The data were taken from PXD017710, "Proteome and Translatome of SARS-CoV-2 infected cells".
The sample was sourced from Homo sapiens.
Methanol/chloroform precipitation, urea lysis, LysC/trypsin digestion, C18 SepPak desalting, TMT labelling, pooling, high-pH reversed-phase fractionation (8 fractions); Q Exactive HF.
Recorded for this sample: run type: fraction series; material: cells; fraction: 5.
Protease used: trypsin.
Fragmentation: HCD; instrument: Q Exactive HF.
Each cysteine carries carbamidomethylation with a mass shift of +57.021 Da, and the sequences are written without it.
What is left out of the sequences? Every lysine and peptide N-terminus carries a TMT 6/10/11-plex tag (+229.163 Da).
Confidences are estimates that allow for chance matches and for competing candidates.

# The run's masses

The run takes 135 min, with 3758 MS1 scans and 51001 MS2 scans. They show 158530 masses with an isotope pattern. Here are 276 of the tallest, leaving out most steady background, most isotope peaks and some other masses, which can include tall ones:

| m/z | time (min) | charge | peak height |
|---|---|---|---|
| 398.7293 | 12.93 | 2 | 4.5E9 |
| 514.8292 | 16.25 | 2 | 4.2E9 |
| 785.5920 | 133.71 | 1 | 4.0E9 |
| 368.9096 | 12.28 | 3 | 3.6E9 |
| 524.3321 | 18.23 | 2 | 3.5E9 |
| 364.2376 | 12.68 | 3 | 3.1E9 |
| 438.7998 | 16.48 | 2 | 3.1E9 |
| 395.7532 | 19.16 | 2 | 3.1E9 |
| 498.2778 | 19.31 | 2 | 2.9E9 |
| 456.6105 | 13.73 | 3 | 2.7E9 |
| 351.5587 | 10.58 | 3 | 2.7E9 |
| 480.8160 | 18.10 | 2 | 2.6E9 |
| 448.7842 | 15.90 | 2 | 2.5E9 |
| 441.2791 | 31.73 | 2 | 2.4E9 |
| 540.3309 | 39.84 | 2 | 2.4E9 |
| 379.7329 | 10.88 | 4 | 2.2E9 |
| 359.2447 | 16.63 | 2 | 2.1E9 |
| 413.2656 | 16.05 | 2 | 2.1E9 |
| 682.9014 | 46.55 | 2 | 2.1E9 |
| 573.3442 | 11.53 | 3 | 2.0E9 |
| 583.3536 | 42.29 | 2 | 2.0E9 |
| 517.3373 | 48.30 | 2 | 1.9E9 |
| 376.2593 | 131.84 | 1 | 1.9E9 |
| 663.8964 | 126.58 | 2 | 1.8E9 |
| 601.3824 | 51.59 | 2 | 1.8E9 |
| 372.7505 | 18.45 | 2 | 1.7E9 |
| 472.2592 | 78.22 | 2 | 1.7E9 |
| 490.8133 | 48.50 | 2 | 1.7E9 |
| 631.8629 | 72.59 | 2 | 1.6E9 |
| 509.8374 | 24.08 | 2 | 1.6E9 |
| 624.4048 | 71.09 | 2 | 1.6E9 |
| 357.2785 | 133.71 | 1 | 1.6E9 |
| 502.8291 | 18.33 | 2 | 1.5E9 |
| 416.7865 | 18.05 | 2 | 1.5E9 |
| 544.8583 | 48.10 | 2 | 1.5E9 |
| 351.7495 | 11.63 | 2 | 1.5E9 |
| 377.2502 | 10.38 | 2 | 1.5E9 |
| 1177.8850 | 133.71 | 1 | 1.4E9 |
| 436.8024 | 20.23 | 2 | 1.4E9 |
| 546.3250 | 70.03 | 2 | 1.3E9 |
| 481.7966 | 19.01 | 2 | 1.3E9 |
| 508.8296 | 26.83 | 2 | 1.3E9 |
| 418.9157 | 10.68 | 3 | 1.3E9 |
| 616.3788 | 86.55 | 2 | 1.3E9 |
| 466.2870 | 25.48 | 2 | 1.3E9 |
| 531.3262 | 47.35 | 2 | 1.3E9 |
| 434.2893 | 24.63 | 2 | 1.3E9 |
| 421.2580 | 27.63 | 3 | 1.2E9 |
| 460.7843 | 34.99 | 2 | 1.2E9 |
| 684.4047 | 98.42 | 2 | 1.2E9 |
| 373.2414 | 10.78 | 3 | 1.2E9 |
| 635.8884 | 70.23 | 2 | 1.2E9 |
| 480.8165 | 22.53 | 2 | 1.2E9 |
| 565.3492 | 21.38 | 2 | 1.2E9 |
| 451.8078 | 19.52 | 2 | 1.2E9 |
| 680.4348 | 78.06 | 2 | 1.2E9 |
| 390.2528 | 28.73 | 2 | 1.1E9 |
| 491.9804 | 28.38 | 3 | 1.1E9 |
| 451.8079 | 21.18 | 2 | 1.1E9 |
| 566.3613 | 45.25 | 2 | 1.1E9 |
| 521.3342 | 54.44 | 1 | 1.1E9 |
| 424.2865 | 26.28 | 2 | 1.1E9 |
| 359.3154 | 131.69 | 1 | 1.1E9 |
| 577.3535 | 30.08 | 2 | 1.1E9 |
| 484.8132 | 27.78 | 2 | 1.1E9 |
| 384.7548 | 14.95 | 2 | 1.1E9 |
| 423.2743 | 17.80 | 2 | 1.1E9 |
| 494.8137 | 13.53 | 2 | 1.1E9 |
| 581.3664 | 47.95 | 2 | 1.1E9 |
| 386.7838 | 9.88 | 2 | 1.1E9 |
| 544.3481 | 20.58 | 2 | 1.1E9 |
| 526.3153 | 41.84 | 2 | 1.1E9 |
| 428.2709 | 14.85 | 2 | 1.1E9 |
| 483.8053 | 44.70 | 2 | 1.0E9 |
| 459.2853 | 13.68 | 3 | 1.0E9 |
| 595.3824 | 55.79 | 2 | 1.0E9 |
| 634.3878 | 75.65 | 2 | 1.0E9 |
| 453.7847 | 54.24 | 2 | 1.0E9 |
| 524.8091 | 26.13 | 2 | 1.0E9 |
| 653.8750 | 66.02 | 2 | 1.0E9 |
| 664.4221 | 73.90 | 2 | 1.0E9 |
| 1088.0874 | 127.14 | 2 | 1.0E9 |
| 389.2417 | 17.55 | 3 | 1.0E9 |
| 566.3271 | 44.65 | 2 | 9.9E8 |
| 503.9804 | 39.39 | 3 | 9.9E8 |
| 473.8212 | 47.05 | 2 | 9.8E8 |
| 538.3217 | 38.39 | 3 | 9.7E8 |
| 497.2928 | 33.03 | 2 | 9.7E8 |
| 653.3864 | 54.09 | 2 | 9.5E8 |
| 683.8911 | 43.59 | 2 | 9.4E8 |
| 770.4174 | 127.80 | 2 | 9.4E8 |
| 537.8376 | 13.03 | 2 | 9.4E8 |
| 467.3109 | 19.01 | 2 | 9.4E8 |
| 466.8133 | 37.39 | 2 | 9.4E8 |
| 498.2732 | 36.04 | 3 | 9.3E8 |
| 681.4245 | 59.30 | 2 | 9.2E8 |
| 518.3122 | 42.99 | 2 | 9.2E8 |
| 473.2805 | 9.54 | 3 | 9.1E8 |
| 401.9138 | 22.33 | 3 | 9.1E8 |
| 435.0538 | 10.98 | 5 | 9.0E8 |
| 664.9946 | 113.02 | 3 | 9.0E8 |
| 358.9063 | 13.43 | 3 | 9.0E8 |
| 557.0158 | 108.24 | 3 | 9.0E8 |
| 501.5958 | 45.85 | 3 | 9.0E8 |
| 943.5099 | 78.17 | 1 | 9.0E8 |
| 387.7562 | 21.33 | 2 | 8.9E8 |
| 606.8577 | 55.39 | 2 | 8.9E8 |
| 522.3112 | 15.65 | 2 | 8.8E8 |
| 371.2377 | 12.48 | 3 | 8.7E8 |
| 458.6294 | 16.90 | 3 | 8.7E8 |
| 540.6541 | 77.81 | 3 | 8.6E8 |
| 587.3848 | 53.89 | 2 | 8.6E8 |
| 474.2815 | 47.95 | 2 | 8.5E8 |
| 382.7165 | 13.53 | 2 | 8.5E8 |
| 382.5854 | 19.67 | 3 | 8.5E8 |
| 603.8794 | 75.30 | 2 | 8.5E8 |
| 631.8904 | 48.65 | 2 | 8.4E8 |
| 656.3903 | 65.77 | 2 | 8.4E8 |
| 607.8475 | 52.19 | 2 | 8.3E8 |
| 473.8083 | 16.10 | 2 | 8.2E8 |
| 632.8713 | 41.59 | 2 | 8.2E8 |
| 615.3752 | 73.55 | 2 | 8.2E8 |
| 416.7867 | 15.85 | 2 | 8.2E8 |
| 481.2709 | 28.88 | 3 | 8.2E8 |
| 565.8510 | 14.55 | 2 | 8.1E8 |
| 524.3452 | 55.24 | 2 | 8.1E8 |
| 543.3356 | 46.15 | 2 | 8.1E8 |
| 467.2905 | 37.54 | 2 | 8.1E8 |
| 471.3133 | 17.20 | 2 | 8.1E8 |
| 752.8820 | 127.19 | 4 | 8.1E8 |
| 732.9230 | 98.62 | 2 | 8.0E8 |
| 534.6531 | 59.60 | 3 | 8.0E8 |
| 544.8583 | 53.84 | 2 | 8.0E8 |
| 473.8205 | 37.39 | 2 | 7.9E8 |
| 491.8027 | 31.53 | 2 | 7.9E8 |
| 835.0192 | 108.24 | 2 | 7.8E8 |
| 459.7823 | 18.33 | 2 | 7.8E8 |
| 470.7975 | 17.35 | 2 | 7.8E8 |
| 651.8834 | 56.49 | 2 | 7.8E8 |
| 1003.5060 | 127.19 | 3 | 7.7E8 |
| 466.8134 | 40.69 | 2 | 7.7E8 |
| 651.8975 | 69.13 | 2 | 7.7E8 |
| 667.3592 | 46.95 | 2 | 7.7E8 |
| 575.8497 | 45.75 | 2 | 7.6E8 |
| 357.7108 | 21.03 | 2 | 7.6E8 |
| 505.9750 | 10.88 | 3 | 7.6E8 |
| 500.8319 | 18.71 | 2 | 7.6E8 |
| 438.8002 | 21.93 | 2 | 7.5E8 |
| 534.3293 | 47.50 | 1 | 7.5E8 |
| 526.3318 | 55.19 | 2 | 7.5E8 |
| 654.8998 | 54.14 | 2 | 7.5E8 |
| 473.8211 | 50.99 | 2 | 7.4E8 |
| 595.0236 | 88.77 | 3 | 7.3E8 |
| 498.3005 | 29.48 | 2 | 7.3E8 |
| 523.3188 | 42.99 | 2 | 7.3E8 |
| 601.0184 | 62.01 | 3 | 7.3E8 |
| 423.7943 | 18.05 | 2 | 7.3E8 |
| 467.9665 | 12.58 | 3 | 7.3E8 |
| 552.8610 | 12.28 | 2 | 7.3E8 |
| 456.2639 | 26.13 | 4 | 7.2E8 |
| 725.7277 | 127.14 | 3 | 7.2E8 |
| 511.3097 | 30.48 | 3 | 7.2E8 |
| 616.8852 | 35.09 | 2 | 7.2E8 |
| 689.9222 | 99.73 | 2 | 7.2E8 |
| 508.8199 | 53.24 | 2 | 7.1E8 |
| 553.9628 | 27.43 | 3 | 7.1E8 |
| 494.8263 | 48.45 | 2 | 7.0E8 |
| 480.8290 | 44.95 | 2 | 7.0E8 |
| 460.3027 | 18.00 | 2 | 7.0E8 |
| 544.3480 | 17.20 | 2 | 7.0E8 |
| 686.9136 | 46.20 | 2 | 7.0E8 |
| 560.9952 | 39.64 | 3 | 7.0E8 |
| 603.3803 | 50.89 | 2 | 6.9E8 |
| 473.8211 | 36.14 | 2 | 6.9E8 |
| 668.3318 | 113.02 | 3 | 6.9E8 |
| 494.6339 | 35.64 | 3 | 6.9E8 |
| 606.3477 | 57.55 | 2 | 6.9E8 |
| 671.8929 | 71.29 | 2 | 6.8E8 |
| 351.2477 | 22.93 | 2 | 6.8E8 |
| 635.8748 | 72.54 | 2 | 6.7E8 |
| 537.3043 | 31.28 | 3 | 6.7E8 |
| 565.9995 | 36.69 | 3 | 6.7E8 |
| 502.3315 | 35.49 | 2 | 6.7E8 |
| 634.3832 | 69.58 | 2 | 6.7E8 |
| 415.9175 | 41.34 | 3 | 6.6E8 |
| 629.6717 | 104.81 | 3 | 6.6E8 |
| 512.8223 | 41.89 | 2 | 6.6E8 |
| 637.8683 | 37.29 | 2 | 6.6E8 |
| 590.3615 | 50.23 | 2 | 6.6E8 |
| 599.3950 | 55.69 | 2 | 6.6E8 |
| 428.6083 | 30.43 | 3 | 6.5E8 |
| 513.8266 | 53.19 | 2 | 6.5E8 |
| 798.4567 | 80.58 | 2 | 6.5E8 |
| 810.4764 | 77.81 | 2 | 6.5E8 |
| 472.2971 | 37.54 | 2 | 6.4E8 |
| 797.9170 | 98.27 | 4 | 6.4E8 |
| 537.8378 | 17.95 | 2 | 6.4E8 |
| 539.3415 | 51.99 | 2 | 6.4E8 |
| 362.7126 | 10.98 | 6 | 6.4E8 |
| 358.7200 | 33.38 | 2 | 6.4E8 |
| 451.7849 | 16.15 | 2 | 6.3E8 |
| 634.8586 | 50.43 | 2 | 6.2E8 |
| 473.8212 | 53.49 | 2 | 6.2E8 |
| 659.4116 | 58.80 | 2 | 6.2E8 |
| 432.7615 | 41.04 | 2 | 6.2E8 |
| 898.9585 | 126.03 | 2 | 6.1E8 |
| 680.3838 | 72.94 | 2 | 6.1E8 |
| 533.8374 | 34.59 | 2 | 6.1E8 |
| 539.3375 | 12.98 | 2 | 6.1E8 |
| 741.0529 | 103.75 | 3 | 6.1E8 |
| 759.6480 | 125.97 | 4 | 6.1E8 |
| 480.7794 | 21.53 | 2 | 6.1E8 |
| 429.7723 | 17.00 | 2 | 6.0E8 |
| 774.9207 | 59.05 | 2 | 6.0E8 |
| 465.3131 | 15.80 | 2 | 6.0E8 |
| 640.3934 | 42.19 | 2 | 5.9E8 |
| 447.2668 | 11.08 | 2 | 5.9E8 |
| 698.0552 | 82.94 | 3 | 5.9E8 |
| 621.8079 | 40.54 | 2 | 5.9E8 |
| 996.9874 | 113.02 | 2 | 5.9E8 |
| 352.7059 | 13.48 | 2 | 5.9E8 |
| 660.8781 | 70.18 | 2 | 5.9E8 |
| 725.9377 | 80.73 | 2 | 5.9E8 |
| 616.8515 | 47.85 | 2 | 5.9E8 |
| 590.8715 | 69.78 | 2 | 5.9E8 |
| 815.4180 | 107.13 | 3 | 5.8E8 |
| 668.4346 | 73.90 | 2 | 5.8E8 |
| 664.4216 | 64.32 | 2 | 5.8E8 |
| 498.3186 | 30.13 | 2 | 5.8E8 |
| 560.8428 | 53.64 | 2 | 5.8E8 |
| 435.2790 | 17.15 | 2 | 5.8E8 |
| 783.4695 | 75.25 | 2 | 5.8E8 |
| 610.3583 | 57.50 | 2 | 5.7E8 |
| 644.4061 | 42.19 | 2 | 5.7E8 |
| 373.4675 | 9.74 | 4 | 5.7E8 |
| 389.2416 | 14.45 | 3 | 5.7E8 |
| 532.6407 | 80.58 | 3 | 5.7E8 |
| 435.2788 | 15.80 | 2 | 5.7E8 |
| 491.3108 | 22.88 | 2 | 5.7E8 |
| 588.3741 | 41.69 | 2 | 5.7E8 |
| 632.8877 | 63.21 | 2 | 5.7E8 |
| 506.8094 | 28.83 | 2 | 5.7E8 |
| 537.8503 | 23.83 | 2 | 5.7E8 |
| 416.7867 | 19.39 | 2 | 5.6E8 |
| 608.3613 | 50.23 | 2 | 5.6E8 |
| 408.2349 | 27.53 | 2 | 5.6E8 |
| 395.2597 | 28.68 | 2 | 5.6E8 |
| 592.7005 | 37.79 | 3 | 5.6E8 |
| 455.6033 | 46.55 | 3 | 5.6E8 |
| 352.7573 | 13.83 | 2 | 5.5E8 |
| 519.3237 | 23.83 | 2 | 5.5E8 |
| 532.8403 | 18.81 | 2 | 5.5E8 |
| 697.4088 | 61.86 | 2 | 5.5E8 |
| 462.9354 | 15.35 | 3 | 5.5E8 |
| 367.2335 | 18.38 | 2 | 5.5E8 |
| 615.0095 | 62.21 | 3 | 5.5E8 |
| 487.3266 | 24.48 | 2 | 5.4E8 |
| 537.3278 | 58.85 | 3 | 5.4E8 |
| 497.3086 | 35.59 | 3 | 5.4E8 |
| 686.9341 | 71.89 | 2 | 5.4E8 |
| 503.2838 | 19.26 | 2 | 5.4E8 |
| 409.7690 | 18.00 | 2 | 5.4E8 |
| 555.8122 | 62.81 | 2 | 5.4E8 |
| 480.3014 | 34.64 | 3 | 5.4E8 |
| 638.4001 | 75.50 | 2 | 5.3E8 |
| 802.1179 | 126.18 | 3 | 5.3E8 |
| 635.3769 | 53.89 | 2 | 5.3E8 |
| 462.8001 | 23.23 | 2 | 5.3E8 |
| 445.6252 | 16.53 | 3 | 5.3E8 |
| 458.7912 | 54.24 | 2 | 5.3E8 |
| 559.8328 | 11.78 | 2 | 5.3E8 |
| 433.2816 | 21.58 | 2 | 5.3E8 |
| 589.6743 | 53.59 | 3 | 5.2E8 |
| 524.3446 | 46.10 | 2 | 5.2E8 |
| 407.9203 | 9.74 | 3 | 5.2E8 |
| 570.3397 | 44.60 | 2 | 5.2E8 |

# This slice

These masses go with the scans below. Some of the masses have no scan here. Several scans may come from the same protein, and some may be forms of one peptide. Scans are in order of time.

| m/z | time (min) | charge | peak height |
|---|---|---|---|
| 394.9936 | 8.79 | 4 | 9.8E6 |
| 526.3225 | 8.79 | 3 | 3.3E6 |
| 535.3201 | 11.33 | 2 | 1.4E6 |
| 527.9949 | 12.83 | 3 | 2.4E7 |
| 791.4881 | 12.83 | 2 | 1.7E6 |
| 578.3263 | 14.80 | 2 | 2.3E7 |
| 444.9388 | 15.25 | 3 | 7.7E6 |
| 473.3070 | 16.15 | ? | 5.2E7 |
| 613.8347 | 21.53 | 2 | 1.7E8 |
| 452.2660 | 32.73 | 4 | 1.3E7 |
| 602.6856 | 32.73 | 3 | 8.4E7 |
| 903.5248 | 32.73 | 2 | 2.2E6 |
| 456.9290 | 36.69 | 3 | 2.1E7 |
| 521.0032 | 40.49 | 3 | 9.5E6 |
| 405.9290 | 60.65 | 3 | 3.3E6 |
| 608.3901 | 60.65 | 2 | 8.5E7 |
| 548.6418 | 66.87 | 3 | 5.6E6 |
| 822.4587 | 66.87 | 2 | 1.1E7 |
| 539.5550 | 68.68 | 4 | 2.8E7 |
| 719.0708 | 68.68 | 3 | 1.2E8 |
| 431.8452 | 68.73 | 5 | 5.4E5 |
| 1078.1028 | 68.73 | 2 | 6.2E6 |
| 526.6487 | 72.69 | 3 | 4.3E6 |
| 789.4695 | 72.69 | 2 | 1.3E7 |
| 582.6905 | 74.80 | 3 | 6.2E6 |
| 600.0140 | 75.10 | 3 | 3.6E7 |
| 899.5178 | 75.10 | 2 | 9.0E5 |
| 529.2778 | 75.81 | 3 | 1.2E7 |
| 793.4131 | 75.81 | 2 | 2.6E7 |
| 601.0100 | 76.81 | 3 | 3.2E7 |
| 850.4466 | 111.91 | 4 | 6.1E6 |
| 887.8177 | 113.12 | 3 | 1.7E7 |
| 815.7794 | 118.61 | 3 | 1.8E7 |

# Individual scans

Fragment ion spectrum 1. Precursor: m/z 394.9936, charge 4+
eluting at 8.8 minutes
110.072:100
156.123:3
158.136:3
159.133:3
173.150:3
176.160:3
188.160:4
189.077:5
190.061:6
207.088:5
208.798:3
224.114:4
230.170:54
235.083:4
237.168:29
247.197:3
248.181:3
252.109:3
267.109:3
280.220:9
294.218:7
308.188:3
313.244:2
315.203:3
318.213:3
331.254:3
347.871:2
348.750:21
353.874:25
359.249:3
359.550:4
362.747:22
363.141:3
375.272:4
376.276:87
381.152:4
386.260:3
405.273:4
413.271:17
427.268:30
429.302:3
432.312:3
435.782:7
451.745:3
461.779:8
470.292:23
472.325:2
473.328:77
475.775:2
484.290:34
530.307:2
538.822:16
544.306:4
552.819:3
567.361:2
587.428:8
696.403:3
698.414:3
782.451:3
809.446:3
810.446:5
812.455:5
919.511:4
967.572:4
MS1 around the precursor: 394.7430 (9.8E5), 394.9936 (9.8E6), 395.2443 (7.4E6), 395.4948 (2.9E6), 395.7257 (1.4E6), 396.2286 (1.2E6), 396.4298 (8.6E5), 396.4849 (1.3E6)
Assigned peaks:
mz,ion
376.276,y1
473.328,y2
237.168,y2++
587.428,b1
294.218,b1++
362.747,b2++
427.268,b3++
967.572,b4
484.290,b4++
552.819,b5++
359.249,y1-NH3
475.775,b4-NH3++
544.306,b5-NH3++
224.114,internal NH-CO
252.109,internal NH
267.109,internal HE
363.141,internal HEN-H2O
381.152,internal HEN
110.072,immonium H
230.170,whole tag
Putative IDs:
  KHENHPK: 99%
Protein: Nucleobindin-2 (NUCB2, P80303)

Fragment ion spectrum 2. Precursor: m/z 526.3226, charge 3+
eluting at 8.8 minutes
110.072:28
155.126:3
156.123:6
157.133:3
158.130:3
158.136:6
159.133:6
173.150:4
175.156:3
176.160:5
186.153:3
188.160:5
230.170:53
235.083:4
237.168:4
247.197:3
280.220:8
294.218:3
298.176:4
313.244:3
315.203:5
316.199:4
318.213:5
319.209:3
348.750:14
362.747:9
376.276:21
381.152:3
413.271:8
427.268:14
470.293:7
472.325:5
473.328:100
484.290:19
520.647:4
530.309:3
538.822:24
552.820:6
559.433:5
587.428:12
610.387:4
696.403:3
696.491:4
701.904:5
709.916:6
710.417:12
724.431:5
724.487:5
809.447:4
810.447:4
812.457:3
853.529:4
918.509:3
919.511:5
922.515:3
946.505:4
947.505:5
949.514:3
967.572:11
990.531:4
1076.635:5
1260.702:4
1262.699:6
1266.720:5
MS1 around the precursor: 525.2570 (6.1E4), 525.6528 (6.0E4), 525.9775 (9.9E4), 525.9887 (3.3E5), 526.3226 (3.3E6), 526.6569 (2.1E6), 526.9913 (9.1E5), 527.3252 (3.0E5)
The same neutral mass as scan 1, at another charge and at about the same time. Recurring here: that scan's b2++, b3++, b4, b4++, b5++, y1, y2 and y2++.
Assigned peaks:
mz,ion
376.276,y1
473.328,y2
237.168,y2++
610.387,y3
724.431,y4
990.531,y6
587.428,b1
294.218,b1++
724.487,b2
362.747,b2++
853.529,b3
427.268,b3++
967.572,b4
484.290,b4++
552.820,b5++
559.433,a1
696.491,a2
520.647,precursor-NH3+++
381.152,internal HEN
110.072,immonium H
230.170,whole tag
Putative IDs:
  KHENHPK: 99%
Protein: Nucleobindin-2 (NUCB2, P80303)

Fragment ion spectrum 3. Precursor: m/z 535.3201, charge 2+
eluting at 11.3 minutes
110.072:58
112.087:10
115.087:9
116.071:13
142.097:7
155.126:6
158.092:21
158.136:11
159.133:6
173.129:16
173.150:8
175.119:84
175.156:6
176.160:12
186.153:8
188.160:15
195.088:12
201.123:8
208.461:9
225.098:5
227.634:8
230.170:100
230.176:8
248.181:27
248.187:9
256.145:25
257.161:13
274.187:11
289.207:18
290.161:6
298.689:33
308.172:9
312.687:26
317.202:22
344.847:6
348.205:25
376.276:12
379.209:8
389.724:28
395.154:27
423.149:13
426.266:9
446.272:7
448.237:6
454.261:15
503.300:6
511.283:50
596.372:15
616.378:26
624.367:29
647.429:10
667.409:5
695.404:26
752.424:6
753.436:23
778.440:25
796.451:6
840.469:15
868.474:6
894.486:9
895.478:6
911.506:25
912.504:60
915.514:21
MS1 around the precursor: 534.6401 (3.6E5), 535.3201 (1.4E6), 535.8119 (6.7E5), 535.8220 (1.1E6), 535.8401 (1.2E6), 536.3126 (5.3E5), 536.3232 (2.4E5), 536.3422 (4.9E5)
Assigned peaks:
mz,ion
175.119,y1
274.187,y2
446.272,y4
616.378,y6
753.436,y7
317.202,b1
454.261,b2
511.283,b3
624.367,b4
312.687,b4++
695.404,b5
348.205,b5++
796.451,b6
158.092,y1-NH3
257.161,y2-NH3
778.440,b6-H2O
389.724,b6-H2O++
289.207,a1
426.266,a2
596.372,a4
667.409,a5
173.129,internal TV-CO
195.088,internal HG
201.123,internal TV
308.172,internal HGL
379.209,internal HGLA
110.072,immonium H
112.087,immonium R-NH3
230.170,whole tag
Putative IDs:
  SHGLATVR: 99%
Protein: Hexokinase HKDC1 (HKDC1, Q2TB90)

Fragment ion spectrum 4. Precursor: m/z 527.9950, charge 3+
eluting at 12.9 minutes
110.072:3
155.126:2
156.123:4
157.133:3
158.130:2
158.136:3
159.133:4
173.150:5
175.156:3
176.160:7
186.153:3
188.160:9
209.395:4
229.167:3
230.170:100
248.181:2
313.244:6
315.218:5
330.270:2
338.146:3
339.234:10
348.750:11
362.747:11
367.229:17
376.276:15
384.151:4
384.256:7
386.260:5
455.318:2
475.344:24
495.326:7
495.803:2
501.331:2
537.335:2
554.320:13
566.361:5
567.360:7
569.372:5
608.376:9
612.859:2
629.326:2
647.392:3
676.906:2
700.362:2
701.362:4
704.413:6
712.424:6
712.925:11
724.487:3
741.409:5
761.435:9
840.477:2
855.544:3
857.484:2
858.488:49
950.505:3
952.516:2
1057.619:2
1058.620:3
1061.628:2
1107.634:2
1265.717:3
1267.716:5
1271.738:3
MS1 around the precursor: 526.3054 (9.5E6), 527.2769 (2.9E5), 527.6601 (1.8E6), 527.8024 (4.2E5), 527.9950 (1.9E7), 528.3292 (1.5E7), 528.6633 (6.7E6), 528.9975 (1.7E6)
Assigned peaks:
mz,ion
376.276,y1
475.344,y2
647.392,y4
704.413,y5
761.435,y6
858.488,y7
608.376,y8++
367.229,b1
724.487,b2
362.747,b2++
1107.634,b7
554.320,b7++
840.477,y7-H2O
339.234,a1
384.151,internal PGGGD
110.072,immonium H
230.170,whole tag
Putative IDs:
  HKPGGGDVK: 99%
Protein: Microtubule-associated protein 4 (MAP4, P27816)

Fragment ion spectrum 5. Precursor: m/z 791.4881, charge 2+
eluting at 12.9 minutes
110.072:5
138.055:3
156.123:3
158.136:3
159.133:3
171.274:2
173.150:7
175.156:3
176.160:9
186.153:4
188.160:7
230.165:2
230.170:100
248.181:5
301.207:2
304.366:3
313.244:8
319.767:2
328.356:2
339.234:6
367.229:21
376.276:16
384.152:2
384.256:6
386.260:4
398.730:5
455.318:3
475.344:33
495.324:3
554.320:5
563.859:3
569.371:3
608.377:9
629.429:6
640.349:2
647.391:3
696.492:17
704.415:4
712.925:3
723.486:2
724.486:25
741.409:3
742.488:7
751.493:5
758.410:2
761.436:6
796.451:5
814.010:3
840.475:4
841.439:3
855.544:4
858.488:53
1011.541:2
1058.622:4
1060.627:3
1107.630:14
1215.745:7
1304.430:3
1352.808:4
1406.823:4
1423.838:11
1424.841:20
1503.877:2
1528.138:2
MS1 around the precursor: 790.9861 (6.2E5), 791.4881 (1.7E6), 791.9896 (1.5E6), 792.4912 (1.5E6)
The same neutral mass as scan 4, in a different charge state and at about the same time. Shared peaks include that scan's b7++, y1, y2, y4, y5, y6, y7 and y8++.
Assigned peaks:
mz,ion
376.276,y1
475.344,y2
647.391,y4
704.415,y5
761.436,y6
858.488,y7
1215.745,y8
608.377,y8++
367.229,b1
724.486,b2
1107.630,b7
554.320,b7++
840.475,y7-H2O
339.234,a1
696.492,a2
384.152,internal PGGGD
455.318,internal KP
110.072,immonium H
230.170,whole tag
Putative IDs:
  HKPGGGDVK: 99%
Protein: Microtubule-associated protein 4 (MAP4, P27816)

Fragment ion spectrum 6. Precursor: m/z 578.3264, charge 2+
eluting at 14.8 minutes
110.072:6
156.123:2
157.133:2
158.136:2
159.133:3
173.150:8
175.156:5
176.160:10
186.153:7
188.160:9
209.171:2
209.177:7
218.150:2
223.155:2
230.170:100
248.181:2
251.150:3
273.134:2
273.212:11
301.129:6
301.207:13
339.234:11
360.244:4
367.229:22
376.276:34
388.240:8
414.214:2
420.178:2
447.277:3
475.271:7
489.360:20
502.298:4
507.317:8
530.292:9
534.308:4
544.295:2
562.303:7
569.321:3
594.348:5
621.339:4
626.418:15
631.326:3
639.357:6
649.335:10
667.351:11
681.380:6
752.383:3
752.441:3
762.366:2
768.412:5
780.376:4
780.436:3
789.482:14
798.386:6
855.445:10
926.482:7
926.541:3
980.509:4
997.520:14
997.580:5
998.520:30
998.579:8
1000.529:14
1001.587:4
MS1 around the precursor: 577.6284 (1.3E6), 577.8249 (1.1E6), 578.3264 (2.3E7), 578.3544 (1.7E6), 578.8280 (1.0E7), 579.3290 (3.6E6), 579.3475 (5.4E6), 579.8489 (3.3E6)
Assigned peaks:
mz,ion
376.276,y1
507.317,y2
594.348,y3
681.380,y4
768.412,y5
855.445,y6
301.207,b1
388.240,b2
475.271,b3
562.303,b4
649.335,b5
780.376,b6
544.295,b4-H2O
631.326,b5-H2O
762.366,b6-H2O
273.212,a1
360.244,a2
447.277,a3
534.308,a4
621.339,a5
752.383,a6
569.321,precursor-H2O++
230.170,whole tag
Putative IDs:
  ASSSSMK: 99%
Protein: Sorting nexin-9 (SNX9, Q9Y5X1)

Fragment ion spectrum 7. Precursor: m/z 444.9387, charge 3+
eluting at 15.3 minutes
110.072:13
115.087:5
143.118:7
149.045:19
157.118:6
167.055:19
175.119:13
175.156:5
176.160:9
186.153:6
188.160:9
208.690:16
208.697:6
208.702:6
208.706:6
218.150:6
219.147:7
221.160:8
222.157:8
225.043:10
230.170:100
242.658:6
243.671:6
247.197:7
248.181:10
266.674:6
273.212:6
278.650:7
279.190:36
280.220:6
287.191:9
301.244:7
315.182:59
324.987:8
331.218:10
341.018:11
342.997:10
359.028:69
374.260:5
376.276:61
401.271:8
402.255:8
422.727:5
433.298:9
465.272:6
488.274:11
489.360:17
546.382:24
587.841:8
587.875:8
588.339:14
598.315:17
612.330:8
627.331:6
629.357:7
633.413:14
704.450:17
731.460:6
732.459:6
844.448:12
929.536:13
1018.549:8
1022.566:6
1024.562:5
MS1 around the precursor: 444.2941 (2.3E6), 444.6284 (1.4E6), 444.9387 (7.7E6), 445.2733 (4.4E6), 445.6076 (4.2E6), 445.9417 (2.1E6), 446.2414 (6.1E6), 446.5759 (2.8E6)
Assigned peaks:
mz,ion
376.276,y1
489.360,y2
546.382,y3
633.413,y4
704.450,y5
287.191,b1
629.357,b4
315.182,b4++
844.448,b7
422.727,b7++
612.330,b4-NH3
230.170,whole tag
Putative IDs:
  GR[Methyl]GDASGLK: 80%
  GRGD[Methyl]ASGLK: 5%
The site of the modification is ambiguous.
Protein: Mitochondrial import receptor subunit TOM70 (TOMM70, O94826)

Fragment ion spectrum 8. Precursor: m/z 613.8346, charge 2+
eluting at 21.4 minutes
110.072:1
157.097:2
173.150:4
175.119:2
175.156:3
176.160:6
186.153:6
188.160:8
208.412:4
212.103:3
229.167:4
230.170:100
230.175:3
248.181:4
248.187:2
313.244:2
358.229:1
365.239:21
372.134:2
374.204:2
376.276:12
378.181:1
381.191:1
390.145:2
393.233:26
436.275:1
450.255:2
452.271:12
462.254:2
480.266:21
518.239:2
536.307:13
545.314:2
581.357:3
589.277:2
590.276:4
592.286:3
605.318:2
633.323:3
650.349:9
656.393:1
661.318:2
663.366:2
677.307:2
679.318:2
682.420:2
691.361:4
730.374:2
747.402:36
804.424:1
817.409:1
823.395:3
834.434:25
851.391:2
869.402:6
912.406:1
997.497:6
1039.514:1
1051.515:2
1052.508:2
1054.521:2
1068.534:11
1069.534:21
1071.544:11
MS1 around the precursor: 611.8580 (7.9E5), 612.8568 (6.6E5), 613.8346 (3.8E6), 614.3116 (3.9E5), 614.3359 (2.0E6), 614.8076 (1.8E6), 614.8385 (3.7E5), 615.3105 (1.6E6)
Assigned peaks: -
Putative IDs: no peptide assigned

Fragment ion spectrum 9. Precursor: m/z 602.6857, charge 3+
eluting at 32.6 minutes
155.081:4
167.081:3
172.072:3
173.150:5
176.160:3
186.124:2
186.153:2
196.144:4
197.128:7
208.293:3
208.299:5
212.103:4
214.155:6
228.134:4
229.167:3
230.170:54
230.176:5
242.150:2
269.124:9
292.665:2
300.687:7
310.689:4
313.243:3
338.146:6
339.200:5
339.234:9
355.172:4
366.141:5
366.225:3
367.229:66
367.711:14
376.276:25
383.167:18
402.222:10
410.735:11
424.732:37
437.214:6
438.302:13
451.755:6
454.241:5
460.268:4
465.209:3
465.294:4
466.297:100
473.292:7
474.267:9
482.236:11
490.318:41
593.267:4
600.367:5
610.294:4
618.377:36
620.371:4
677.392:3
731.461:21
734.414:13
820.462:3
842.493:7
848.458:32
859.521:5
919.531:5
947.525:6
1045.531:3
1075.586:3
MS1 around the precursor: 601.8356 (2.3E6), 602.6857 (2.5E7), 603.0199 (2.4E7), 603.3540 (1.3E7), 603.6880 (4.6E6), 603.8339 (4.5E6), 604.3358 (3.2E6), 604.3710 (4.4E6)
Assigned peaks:
mz,ion
376.276,y1
490.318,y2
618.377,y3
731.461,y4
859.521,y5
367.229,b1
466.297,b2
620.371,b4
310.689,b4++
677.392,b5
339.200,b5++
734.414,b6
367.711,b6++
848.458,b7
424.732,b7++
947.525,b8
474.267,b8++
1075.586,b9
473.292,y2-NH3
600.367,y3-H2O
842.493,y5-NH3
339.234,a1
438.302,a2
820.462,a7
919.531,a8
155.081,internal PG
172.072,internal GN
197.128,internal VP
212.103,internal PGG
214.155,internal QI-CO
228.134,internal VQ
242.150,internal QI
269.124,internal PGGG
383.167,internal PGGGN
482.236,internal PGGGNV
230.170,whole tag
Putative IDs:
  HVPGGGNVQIQNK: 99%
Protein: Microtubule-associated protein 4 (MAP4, P27816)

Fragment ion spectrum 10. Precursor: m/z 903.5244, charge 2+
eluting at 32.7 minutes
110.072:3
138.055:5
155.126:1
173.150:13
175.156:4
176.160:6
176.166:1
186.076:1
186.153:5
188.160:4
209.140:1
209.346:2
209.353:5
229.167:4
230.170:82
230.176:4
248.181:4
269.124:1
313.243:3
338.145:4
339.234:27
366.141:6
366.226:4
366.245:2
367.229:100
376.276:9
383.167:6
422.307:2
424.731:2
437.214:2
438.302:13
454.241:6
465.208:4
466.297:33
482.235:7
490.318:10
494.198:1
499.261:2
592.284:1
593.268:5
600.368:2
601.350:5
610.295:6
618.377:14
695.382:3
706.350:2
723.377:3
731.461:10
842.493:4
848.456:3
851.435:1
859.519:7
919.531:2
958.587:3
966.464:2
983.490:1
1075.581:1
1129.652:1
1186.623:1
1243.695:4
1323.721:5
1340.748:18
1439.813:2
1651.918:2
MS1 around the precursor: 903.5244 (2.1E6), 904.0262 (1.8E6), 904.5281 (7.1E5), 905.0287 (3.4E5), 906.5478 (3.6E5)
The same neutral mass as scan 9, in a different charge state and at about the same time. Recurring here: that scan's b7, b7++, b9, y1, y2, y3, y4 and y5.
Assigned peaks:
mz,ion
376.276,y1
490.318,y2
618.377,y3
731.461,y4
859.519,y5
958.587,y6
1129.652,y8
1243.695,y10
1340.748,y11
1439.813,y12
367.229,b1
466.297,b2
848.456,b7
424.731,b7++
1075.581,b9
600.368,y3-H2O
601.350,y3-NH3
842.493,y5-NH3
1323.721,y11-NH3
339.234,a1
438.302,a2
269.124,internal PGGG
383.167,internal PGGGN
482.235,internal PGGGNV
110.072,immonium H
230.170,whole tag
Putative IDs:
  HVPGGGNVQIQNK: 99%
Protein: Microtubule-associated protein 4 (MAP4, P27816)

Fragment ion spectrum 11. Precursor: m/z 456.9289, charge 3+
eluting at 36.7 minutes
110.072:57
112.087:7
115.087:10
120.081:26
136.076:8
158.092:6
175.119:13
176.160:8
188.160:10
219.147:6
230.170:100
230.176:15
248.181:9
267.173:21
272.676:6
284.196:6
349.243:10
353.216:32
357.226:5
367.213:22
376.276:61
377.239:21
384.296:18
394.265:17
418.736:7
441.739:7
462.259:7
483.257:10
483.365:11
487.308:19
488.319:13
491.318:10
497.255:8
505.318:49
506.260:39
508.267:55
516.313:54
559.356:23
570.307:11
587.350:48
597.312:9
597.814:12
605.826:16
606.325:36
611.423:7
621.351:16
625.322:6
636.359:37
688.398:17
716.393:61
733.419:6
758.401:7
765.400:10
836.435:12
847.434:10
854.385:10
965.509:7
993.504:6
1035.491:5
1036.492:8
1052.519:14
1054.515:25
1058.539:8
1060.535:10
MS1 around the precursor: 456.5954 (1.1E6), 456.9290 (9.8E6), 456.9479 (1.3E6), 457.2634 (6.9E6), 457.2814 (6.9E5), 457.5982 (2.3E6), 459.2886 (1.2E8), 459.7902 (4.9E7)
Assigned peaks:
mz,ion
376.276,y1
505.318,y2
636.359,y3
765.400,y4
836.435,y5
377.239,b1
267.173,b2++
733.419,b4
367.213,b4++
993.504,b6
497.255,b6++
487.308,y2-H2O
516.313,b2-NH3
587.350,b3-NH3
716.393,b4-NH3
847.434,b5-NH3
349.243,a1
965.509,a6
112.087,immonium R-NH3
120.081,immonium F
230.170,whole tag
Putative IDs:
  FRAEMEK: 99%
Protein: Hexokinase HKDC1 (HKDC1, Q2TB90)

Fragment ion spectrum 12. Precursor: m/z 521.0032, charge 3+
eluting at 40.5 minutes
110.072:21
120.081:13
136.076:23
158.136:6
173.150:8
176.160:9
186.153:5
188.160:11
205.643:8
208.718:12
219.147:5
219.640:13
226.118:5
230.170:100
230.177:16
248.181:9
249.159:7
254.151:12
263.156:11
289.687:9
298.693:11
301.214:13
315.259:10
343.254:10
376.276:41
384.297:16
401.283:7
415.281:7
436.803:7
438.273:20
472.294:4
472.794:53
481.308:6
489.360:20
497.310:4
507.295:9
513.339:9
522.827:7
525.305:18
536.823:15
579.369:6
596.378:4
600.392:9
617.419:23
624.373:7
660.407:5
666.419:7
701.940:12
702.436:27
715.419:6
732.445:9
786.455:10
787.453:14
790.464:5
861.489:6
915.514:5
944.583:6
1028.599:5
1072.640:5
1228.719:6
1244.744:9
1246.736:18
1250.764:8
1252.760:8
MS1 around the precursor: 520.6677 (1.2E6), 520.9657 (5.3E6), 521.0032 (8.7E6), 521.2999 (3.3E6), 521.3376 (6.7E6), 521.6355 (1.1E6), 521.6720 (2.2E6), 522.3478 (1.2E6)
Assigned peaks:
mz,ion
376.276,y1
489.360,y2
617.419,y3
732.445,y4
861.489,y5
343.254,b1
415.281,b3++
944.583,b4
472.794,b4++
1072.640,b5
536.823,b5++
600.392,y3-NH3
715.419,y4-NH3
315.259,a1
230.170,whole tag
Putative IDs:
  LKEDQIK: 99%
Protein: Hexokinase HKDC1 (HKDC1, Q2TB90)

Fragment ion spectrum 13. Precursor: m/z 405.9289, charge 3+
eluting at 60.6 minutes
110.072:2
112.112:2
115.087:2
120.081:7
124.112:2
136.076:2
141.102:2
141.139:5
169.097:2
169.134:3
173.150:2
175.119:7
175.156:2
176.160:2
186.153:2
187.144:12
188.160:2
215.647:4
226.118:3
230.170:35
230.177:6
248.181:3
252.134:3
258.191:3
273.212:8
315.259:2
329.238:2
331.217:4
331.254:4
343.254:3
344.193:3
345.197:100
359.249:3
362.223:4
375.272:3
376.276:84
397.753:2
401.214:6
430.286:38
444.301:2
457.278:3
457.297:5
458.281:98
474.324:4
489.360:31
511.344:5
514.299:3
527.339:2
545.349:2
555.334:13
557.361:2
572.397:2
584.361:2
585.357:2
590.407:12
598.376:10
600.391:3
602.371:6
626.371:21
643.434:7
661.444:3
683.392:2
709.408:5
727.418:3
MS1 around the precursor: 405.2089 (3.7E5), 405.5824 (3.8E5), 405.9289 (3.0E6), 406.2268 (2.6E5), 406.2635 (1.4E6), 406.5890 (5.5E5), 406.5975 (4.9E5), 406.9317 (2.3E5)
Assigned peaks:
mz,ion
376.276,y1
489.360,y2
590.407,y3
661.444,y4
345.197,b1
458.281,b2
555.334,b3
626.371,b4
727.418,b5
359.249,y1-NH3
572.397,y3-H2O
643.434,y4-H2O
709.408,b5-H2O
430.286,a2
527.339,a3
598.376,a4
141.102,internal PA-CO
169.097,internal PA
230.170,whole tag
Putative IDs:
  DIPATLK: 99%
Protein: Histamine N-methyltransferase (HNMT, P50135)

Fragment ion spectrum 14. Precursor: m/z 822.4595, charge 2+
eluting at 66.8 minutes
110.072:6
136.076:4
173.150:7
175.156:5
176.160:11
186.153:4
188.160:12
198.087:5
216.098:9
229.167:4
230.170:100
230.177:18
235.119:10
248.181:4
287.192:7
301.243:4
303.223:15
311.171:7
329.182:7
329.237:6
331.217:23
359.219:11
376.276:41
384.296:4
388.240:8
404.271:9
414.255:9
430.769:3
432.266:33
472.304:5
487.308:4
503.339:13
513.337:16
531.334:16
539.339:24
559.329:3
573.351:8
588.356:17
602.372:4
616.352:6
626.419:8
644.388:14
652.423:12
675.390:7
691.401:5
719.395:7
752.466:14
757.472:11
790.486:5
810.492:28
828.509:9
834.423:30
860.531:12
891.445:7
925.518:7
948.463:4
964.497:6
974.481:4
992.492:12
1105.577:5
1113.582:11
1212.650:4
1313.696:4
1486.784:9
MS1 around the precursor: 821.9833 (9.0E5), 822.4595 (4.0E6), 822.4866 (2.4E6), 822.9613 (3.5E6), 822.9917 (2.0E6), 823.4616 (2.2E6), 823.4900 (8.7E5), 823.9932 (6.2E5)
Assigned peaks:
mz,ion
376.276,y1
539.339,y2
652.423,y3
810.492,y5
925.518,y6
1113.582,y8
1212.650,y9
1313.696,y10
331.217,b1
432.266,b2
531.334,b3
588.356,b4
719.395,b5
834.423,b6
891.445,b7
992.492,b8
1105.577,b9
414.255,b2-H2O
974.481,b8-H2O
303.223,a1
404.271,a2
503.339,a3
691.401,a5
964.497,a8
136.076,immonium Y
230.170,whole tag
Putative IDs:
  TTVGMDGTLYK: 99%
Protein: Hexokinase HKDC1 (HKDC1, Q2TB90)

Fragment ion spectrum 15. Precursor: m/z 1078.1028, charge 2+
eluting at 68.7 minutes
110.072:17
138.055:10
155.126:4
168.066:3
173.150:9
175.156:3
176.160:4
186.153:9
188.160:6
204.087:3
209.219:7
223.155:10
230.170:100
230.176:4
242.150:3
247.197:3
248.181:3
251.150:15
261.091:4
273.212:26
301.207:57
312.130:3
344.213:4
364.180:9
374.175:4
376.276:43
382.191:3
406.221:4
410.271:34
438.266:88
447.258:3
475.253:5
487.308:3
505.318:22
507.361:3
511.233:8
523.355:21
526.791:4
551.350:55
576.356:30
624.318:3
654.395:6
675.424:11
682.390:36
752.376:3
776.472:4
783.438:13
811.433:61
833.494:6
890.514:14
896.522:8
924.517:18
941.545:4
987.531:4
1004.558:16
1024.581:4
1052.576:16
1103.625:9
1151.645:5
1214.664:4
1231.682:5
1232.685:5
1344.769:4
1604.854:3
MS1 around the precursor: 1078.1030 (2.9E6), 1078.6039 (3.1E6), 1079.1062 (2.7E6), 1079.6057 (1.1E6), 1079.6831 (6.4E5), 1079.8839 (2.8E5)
Assigned peaks:
mz,ion
376.276,y1
505.318,y2
576.356,y3
675.424,y4
776.472,y5
833.494,y6
890.514,y7
1004.558,y8
1103.625,y9
1231.682,y10
1344.769,y11
1604.854,y13
301.207,b1
438.266,b2
551.350,b3
682.390,b4
811.433,b5
924.517,b6
1052.576,b7
1151.645,b8
487.308,y2-H2O
987.531,y8-NH3
1214.664,y10-NH3
273.212,a1
410.271,a2
523.355,a3
654.395,a4
783.438,a5
896.522,a6
1024.581,a7
223.155,internal HL-CO
242.150,internal IQ
251.150,internal HL
261.091,internal ME
374.175,internal LME
382.191,internal HLM
511.233,internal HLME
110.072,immonium H
230.170,whole tag
1232.685,y10 13C
Putative IDs:
  AHLMEIQVNGGTVAEK: 99%
Protein: Large ribosomal subunit protein uL3 (RPL3, P39023)

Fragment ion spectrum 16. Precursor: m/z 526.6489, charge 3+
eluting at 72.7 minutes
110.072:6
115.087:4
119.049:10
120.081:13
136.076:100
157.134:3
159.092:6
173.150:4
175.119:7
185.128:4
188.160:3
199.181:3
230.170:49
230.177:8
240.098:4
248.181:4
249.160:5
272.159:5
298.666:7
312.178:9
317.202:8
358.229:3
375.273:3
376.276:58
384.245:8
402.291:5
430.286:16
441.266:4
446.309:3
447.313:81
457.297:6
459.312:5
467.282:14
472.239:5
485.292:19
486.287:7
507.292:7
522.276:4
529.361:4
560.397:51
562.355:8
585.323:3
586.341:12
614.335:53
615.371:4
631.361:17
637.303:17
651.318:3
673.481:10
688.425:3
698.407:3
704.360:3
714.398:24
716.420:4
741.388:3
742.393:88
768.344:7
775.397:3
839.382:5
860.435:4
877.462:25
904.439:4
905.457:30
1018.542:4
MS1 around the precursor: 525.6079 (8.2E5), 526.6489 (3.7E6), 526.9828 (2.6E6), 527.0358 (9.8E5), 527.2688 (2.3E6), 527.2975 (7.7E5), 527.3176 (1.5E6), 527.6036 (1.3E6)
Assigned peaks:
mz,ion
376.276,y1
447.313,y2
560.397,y3
673.481,y4
384.245,b2
485.292,b3
614.335,b4
742.393,b5
905.457,b6
1018.542,b7
430.286,y2-NH3
467.282,b3-H2O
457.297,a3
586.341,a4
714.398,a5
877.462,a6
157.134,internal LA-CO
185.128,internal LA
136.076,immonium Y
230.170,whole tag
Putative IDs:
  PGTEQYLLAK: 99%
Protein: Sorting nexin-9 (SNX9, Q9Y5X1)

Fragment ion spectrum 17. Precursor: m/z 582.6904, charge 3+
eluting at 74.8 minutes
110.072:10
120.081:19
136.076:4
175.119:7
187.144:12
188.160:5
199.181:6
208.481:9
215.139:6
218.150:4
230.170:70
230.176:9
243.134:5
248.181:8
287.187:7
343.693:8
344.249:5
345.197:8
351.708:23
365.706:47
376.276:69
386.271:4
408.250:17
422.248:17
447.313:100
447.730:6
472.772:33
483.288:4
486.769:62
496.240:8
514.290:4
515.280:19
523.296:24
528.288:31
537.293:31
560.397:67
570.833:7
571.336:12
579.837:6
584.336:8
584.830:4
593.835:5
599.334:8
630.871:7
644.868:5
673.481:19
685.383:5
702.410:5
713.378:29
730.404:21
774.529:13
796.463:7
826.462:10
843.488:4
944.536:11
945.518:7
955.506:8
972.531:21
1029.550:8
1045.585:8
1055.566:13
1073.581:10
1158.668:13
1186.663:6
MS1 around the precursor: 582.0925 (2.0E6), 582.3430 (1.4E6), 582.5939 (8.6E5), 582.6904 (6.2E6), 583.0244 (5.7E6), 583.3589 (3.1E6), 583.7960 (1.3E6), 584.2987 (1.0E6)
Assigned peaks:
mz,ion
376.276,y1
447.313,y2
560.397,y3
673.481,y4
774.529,y5
386.271,b1
730.404,b4
365.706,b4++
843.488,b5
422.248,b5++
972.531,b6
486.769,b6++
1073.581,b7
537.293,b7++
1186.663,b8
593.835,b8++
483.288,b2-NH3
584.336,b3-NH3
713.378,b4-NH3
826.462,b5-NH3
955.506,b6-NH3
1055.566,b7-H2O
528.288,b7-H2O++
584.830,b8-H2O++
702.410,a4
944.536,a6
1045.585,a7
1158.668,a8
187.144,internal TL-CO
215.139,internal TL
243.134,internal EL
230.170,whole tag
Putative IDs:
  RNTELETLLAK: 99%
Protein: E3 ubiquitin-protein ligase Midline-1 (MID1, O15344)

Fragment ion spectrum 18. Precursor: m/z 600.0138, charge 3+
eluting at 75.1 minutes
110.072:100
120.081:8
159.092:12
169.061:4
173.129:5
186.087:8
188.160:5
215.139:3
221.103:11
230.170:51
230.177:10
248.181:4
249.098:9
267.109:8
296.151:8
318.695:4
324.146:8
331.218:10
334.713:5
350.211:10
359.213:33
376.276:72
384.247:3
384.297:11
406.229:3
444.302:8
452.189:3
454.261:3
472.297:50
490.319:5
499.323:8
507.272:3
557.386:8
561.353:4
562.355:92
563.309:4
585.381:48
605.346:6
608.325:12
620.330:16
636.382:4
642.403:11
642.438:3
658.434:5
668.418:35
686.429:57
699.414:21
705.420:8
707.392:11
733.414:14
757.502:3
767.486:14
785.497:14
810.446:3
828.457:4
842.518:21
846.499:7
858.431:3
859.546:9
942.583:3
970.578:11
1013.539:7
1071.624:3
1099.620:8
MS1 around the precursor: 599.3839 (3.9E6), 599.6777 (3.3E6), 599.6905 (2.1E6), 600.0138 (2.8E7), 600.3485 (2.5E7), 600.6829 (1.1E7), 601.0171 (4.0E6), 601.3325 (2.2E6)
Assigned peaks:
mz,ion
376.276,y1
562.355,y2
699.414,y3
350.211,y3++
828.457,y4
1013.539,y6
507.272,y6++
359.213,b1
472.297,b2
585.381,b3
686.429,b4
785.497,b5
842.518,b6
970.578,b7
1099.620,b8
810.446,y4-H2O
668.418,b4-H2O
767.486,b5-H2O
331.218,a1
444.302,a2
557.386,a3
658.434,a4
757.502,a5
942.583,a7
1071.624,a8
186.087,internal GQ
215.139,internal LT
249.098,internal EH-H2O
267.109,internal EH
296.151,internal HW-CO
324.146,internal HW
452.189,internal GQEH
110.072,immonium H
159.092,immonium W
230.170,whole tag
Putative IDs:
  ELLTVGQEHWK: 99%
Protein: Sorting nexin-9 (SNX9, Q9Y5X1)

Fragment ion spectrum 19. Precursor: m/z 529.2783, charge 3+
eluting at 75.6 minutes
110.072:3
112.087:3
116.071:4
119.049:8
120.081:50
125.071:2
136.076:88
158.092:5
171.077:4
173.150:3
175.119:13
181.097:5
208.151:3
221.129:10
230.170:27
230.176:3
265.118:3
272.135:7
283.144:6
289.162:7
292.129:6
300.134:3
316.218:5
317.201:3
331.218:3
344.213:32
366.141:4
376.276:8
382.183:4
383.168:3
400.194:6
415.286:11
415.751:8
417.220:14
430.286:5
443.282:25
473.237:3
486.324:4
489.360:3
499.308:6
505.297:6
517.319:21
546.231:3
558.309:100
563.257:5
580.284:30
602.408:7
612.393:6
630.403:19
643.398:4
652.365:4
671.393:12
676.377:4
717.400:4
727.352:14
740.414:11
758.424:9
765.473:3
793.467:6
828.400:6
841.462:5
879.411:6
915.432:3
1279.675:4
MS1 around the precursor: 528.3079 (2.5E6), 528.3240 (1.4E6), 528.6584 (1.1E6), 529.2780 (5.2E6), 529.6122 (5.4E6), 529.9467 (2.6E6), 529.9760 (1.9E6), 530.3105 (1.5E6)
Assigned peaks:
mz,ion
175.119,y1
289.162,y2
417.220,y3
580.284,y4
727.352,y5
828.400,y6
915.432,y7
344.213,b1
443.282,b2
558.309,b3
671.393,b4
758.424,b5
158.092,y1-NH3
272.135,y2-NH3
400.194,y3-NH3
563.257,y4-NH3
740.414,b5-H2O
841.462,b6-H2O
316.218,a1
415.286,a2
643.398,a4
292.129,internal YQ
112.087,immonium R-NH3
120.081,immonium F
136.076,immonium Y
230.170,whole tag
Putative IDs:
  NVDLSTFYQNR: 99%
Protein: Mitochondrial import receptor subunit TOM70 (TOMM70, O94826)

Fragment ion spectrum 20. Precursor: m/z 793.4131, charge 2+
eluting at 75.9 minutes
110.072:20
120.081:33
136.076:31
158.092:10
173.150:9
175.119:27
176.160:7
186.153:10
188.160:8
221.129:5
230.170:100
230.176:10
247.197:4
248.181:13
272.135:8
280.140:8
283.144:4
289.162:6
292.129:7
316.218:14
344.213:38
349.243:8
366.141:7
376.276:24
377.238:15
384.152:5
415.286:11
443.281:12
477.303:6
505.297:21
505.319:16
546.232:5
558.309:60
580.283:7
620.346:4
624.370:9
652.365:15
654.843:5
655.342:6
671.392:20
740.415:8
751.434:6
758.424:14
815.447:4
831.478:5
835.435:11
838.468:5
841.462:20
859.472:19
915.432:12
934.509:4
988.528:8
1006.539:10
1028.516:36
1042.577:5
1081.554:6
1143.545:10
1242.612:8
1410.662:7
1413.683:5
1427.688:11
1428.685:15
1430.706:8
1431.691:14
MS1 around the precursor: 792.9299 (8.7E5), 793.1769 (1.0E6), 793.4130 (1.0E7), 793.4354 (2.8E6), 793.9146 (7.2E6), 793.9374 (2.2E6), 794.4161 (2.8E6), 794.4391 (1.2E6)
Same neutral mass as scan 19, at another charge and at about the same time. Shared peaks include scan 19's b2, b3, b4, b5, y1, y2, y4 and y7.
Assigned peaks:
mz,ion
175.119,y1
289.162,y2
580.283,y4
915.432,y7
1028.516,y8
1143.545,y9
1242.612,y10
344.213,b1
443.281,b2
558.309,b3
671.392,b4
758.424,b5
859.472,b6
1006.539,b7
158.092,y1-NH3
272.135,y2-NH3
740.415,b5-H2O
841.462,b6-H2O
988.528,b7-H2O
316.218,a1
415.286,a2
831.478,a6
292.129,internal YQ
120.081,immonium F
136.076,immonium Y
230.170,whole tag
Putative IDs:
  NVDLSTFYQNR: 99%
Protein: Mitochondrial import receptor subunit TOM70 (TOMM70, O94826)

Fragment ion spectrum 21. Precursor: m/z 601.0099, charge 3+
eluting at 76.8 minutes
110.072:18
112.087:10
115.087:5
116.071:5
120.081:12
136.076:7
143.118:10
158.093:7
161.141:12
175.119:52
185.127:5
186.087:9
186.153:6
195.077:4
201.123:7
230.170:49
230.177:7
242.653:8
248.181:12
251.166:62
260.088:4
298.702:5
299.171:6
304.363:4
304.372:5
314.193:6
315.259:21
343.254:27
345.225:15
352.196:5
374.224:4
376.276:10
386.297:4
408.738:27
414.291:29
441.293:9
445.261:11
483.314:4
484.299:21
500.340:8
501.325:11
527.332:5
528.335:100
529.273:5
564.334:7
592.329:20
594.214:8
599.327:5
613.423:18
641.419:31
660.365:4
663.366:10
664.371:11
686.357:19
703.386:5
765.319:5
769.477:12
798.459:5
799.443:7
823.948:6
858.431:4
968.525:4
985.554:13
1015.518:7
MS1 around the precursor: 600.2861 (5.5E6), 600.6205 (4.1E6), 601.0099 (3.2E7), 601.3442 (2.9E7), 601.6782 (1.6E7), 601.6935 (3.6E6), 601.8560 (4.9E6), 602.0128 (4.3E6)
Assigned peaks: -
Putative IDs: not identified

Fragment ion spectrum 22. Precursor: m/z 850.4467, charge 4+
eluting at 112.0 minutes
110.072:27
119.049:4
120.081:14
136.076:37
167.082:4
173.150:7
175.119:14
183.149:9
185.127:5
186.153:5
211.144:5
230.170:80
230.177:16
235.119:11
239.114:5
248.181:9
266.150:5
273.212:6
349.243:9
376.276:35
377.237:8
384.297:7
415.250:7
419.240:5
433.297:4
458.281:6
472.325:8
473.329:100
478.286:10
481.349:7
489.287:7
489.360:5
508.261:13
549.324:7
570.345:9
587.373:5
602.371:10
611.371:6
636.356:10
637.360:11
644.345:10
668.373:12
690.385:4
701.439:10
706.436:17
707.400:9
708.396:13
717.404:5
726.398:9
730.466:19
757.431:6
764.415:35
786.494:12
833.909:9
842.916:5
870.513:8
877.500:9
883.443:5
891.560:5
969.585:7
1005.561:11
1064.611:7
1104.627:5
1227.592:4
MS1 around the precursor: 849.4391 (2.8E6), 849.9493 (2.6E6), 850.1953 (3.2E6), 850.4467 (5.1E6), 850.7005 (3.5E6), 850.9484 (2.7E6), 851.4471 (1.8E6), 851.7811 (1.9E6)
Assigned peaks: -
Putative IDs: none found

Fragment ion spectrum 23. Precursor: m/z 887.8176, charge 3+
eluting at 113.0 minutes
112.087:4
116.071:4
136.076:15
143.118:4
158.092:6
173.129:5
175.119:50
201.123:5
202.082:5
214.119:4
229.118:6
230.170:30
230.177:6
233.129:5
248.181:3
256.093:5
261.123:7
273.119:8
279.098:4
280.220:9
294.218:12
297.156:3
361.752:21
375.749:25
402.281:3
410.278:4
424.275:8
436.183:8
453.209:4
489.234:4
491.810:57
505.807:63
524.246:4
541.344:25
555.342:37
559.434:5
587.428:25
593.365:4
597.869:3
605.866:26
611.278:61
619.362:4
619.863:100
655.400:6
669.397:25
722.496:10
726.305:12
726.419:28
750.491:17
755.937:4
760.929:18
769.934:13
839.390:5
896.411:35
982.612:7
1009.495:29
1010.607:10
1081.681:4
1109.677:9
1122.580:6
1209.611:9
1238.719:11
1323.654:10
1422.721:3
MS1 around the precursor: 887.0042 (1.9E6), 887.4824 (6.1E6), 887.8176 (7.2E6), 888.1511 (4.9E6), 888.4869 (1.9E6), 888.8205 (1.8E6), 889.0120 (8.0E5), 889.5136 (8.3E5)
Assigned peaks: -
Putative IDs: no reliable match

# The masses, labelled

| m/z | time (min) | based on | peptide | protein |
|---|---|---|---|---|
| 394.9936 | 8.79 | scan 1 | KHENHPK | NUCB2 |
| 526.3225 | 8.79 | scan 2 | KHENHPK | NUCB2 |
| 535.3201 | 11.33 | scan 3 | SHGLATVR | HKDC1 |
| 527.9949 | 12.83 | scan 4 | HKPGGGDVK | MAP4 |
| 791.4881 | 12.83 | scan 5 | HKPGGGDVK | MAP4 |
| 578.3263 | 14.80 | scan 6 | ASSSSMK | SNX9 |
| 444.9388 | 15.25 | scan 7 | GR[Methyl]GDASGLK (site uncertain) | TOMM70 |
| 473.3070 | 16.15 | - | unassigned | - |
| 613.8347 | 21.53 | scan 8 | unassigned | - |
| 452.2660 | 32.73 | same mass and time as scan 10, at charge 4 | HVPGGGNVQIQNK | MAP4 |
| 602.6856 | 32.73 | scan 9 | HVPGGGNVQIQNK | MAP4 |
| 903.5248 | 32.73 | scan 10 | HVPGGGNVQIQNK | MAP4 |
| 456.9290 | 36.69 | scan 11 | FRAEMEK | HKDC1 |
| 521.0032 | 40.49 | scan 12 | LKEDQIK | HKDC1 |
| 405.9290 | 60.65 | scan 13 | DIPATLK | HNMT |
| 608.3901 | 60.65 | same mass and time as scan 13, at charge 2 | DIPATLK | HNMT |
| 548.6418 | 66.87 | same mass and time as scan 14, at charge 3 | TTVGMDGTLYK | HKDC1 |
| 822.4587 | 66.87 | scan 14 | TTVGMDGTLYK | HKDC1 |
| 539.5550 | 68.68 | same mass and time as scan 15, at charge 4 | AHLMEIQVNGGTVAEK | RPL3 |
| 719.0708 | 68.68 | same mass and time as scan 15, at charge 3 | AHLMEIQVNGGTVAEK | RPL3 |
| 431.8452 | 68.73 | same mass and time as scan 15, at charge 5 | AHLMEIQVNGGTVAEK | RPL3 |
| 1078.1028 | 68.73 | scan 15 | AHLMEIQVNGGTVAEK | RPL3 |
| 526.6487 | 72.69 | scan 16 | PGTEQYLLAK | SNX9 |
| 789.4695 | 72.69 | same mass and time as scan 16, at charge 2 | PGTEQYLLAK | SNX9 |
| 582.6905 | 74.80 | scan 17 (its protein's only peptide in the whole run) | RNTELETLLAK | MID1 (rests on one peptide) |
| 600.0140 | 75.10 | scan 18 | ELLTVGQEHWK | SNX9 |
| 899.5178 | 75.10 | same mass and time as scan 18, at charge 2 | ELLTVGQEHWK | SNX9 |
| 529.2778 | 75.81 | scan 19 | NVDLSTFYQNR | TOMM70 |
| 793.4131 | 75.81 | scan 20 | NVDLSTFYQNR | TOMM70 |
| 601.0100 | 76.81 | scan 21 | unassigned | - |
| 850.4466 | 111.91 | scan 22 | unassigned | - |
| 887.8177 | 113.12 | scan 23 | unassigned | - |
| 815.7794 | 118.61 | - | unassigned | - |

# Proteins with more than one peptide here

- Scans 3, 11, 12 and 14: 4 peptides of Hexokinase HKDC1 (HKDC1, Q2TB90). These scans cover residues 14-20, 43-49, 408-418 and 503-510 of its 917 residues.
- Scans 4, 5, 9 and 10: 2 peptides of Microtubule-associated protein 4 (MAP4, P27816). These scans cover residues 1016-1028 and 1047-1055 of its 1152 residues.
- Scans 6, 16 and 18: 3 peptides of Sorting nexin-9 (SNX9, Q9Y5X1). These scans cover residues 196-202, 214-223 and 415-425 of its 595 residues.
- Scans 7, 19 and 20: 2 peptides of Mitochondrial import receptor subunit TOM70 (TOMM70, O94826). These scans cover residues 70-78 and 149-159 of its 608 residues.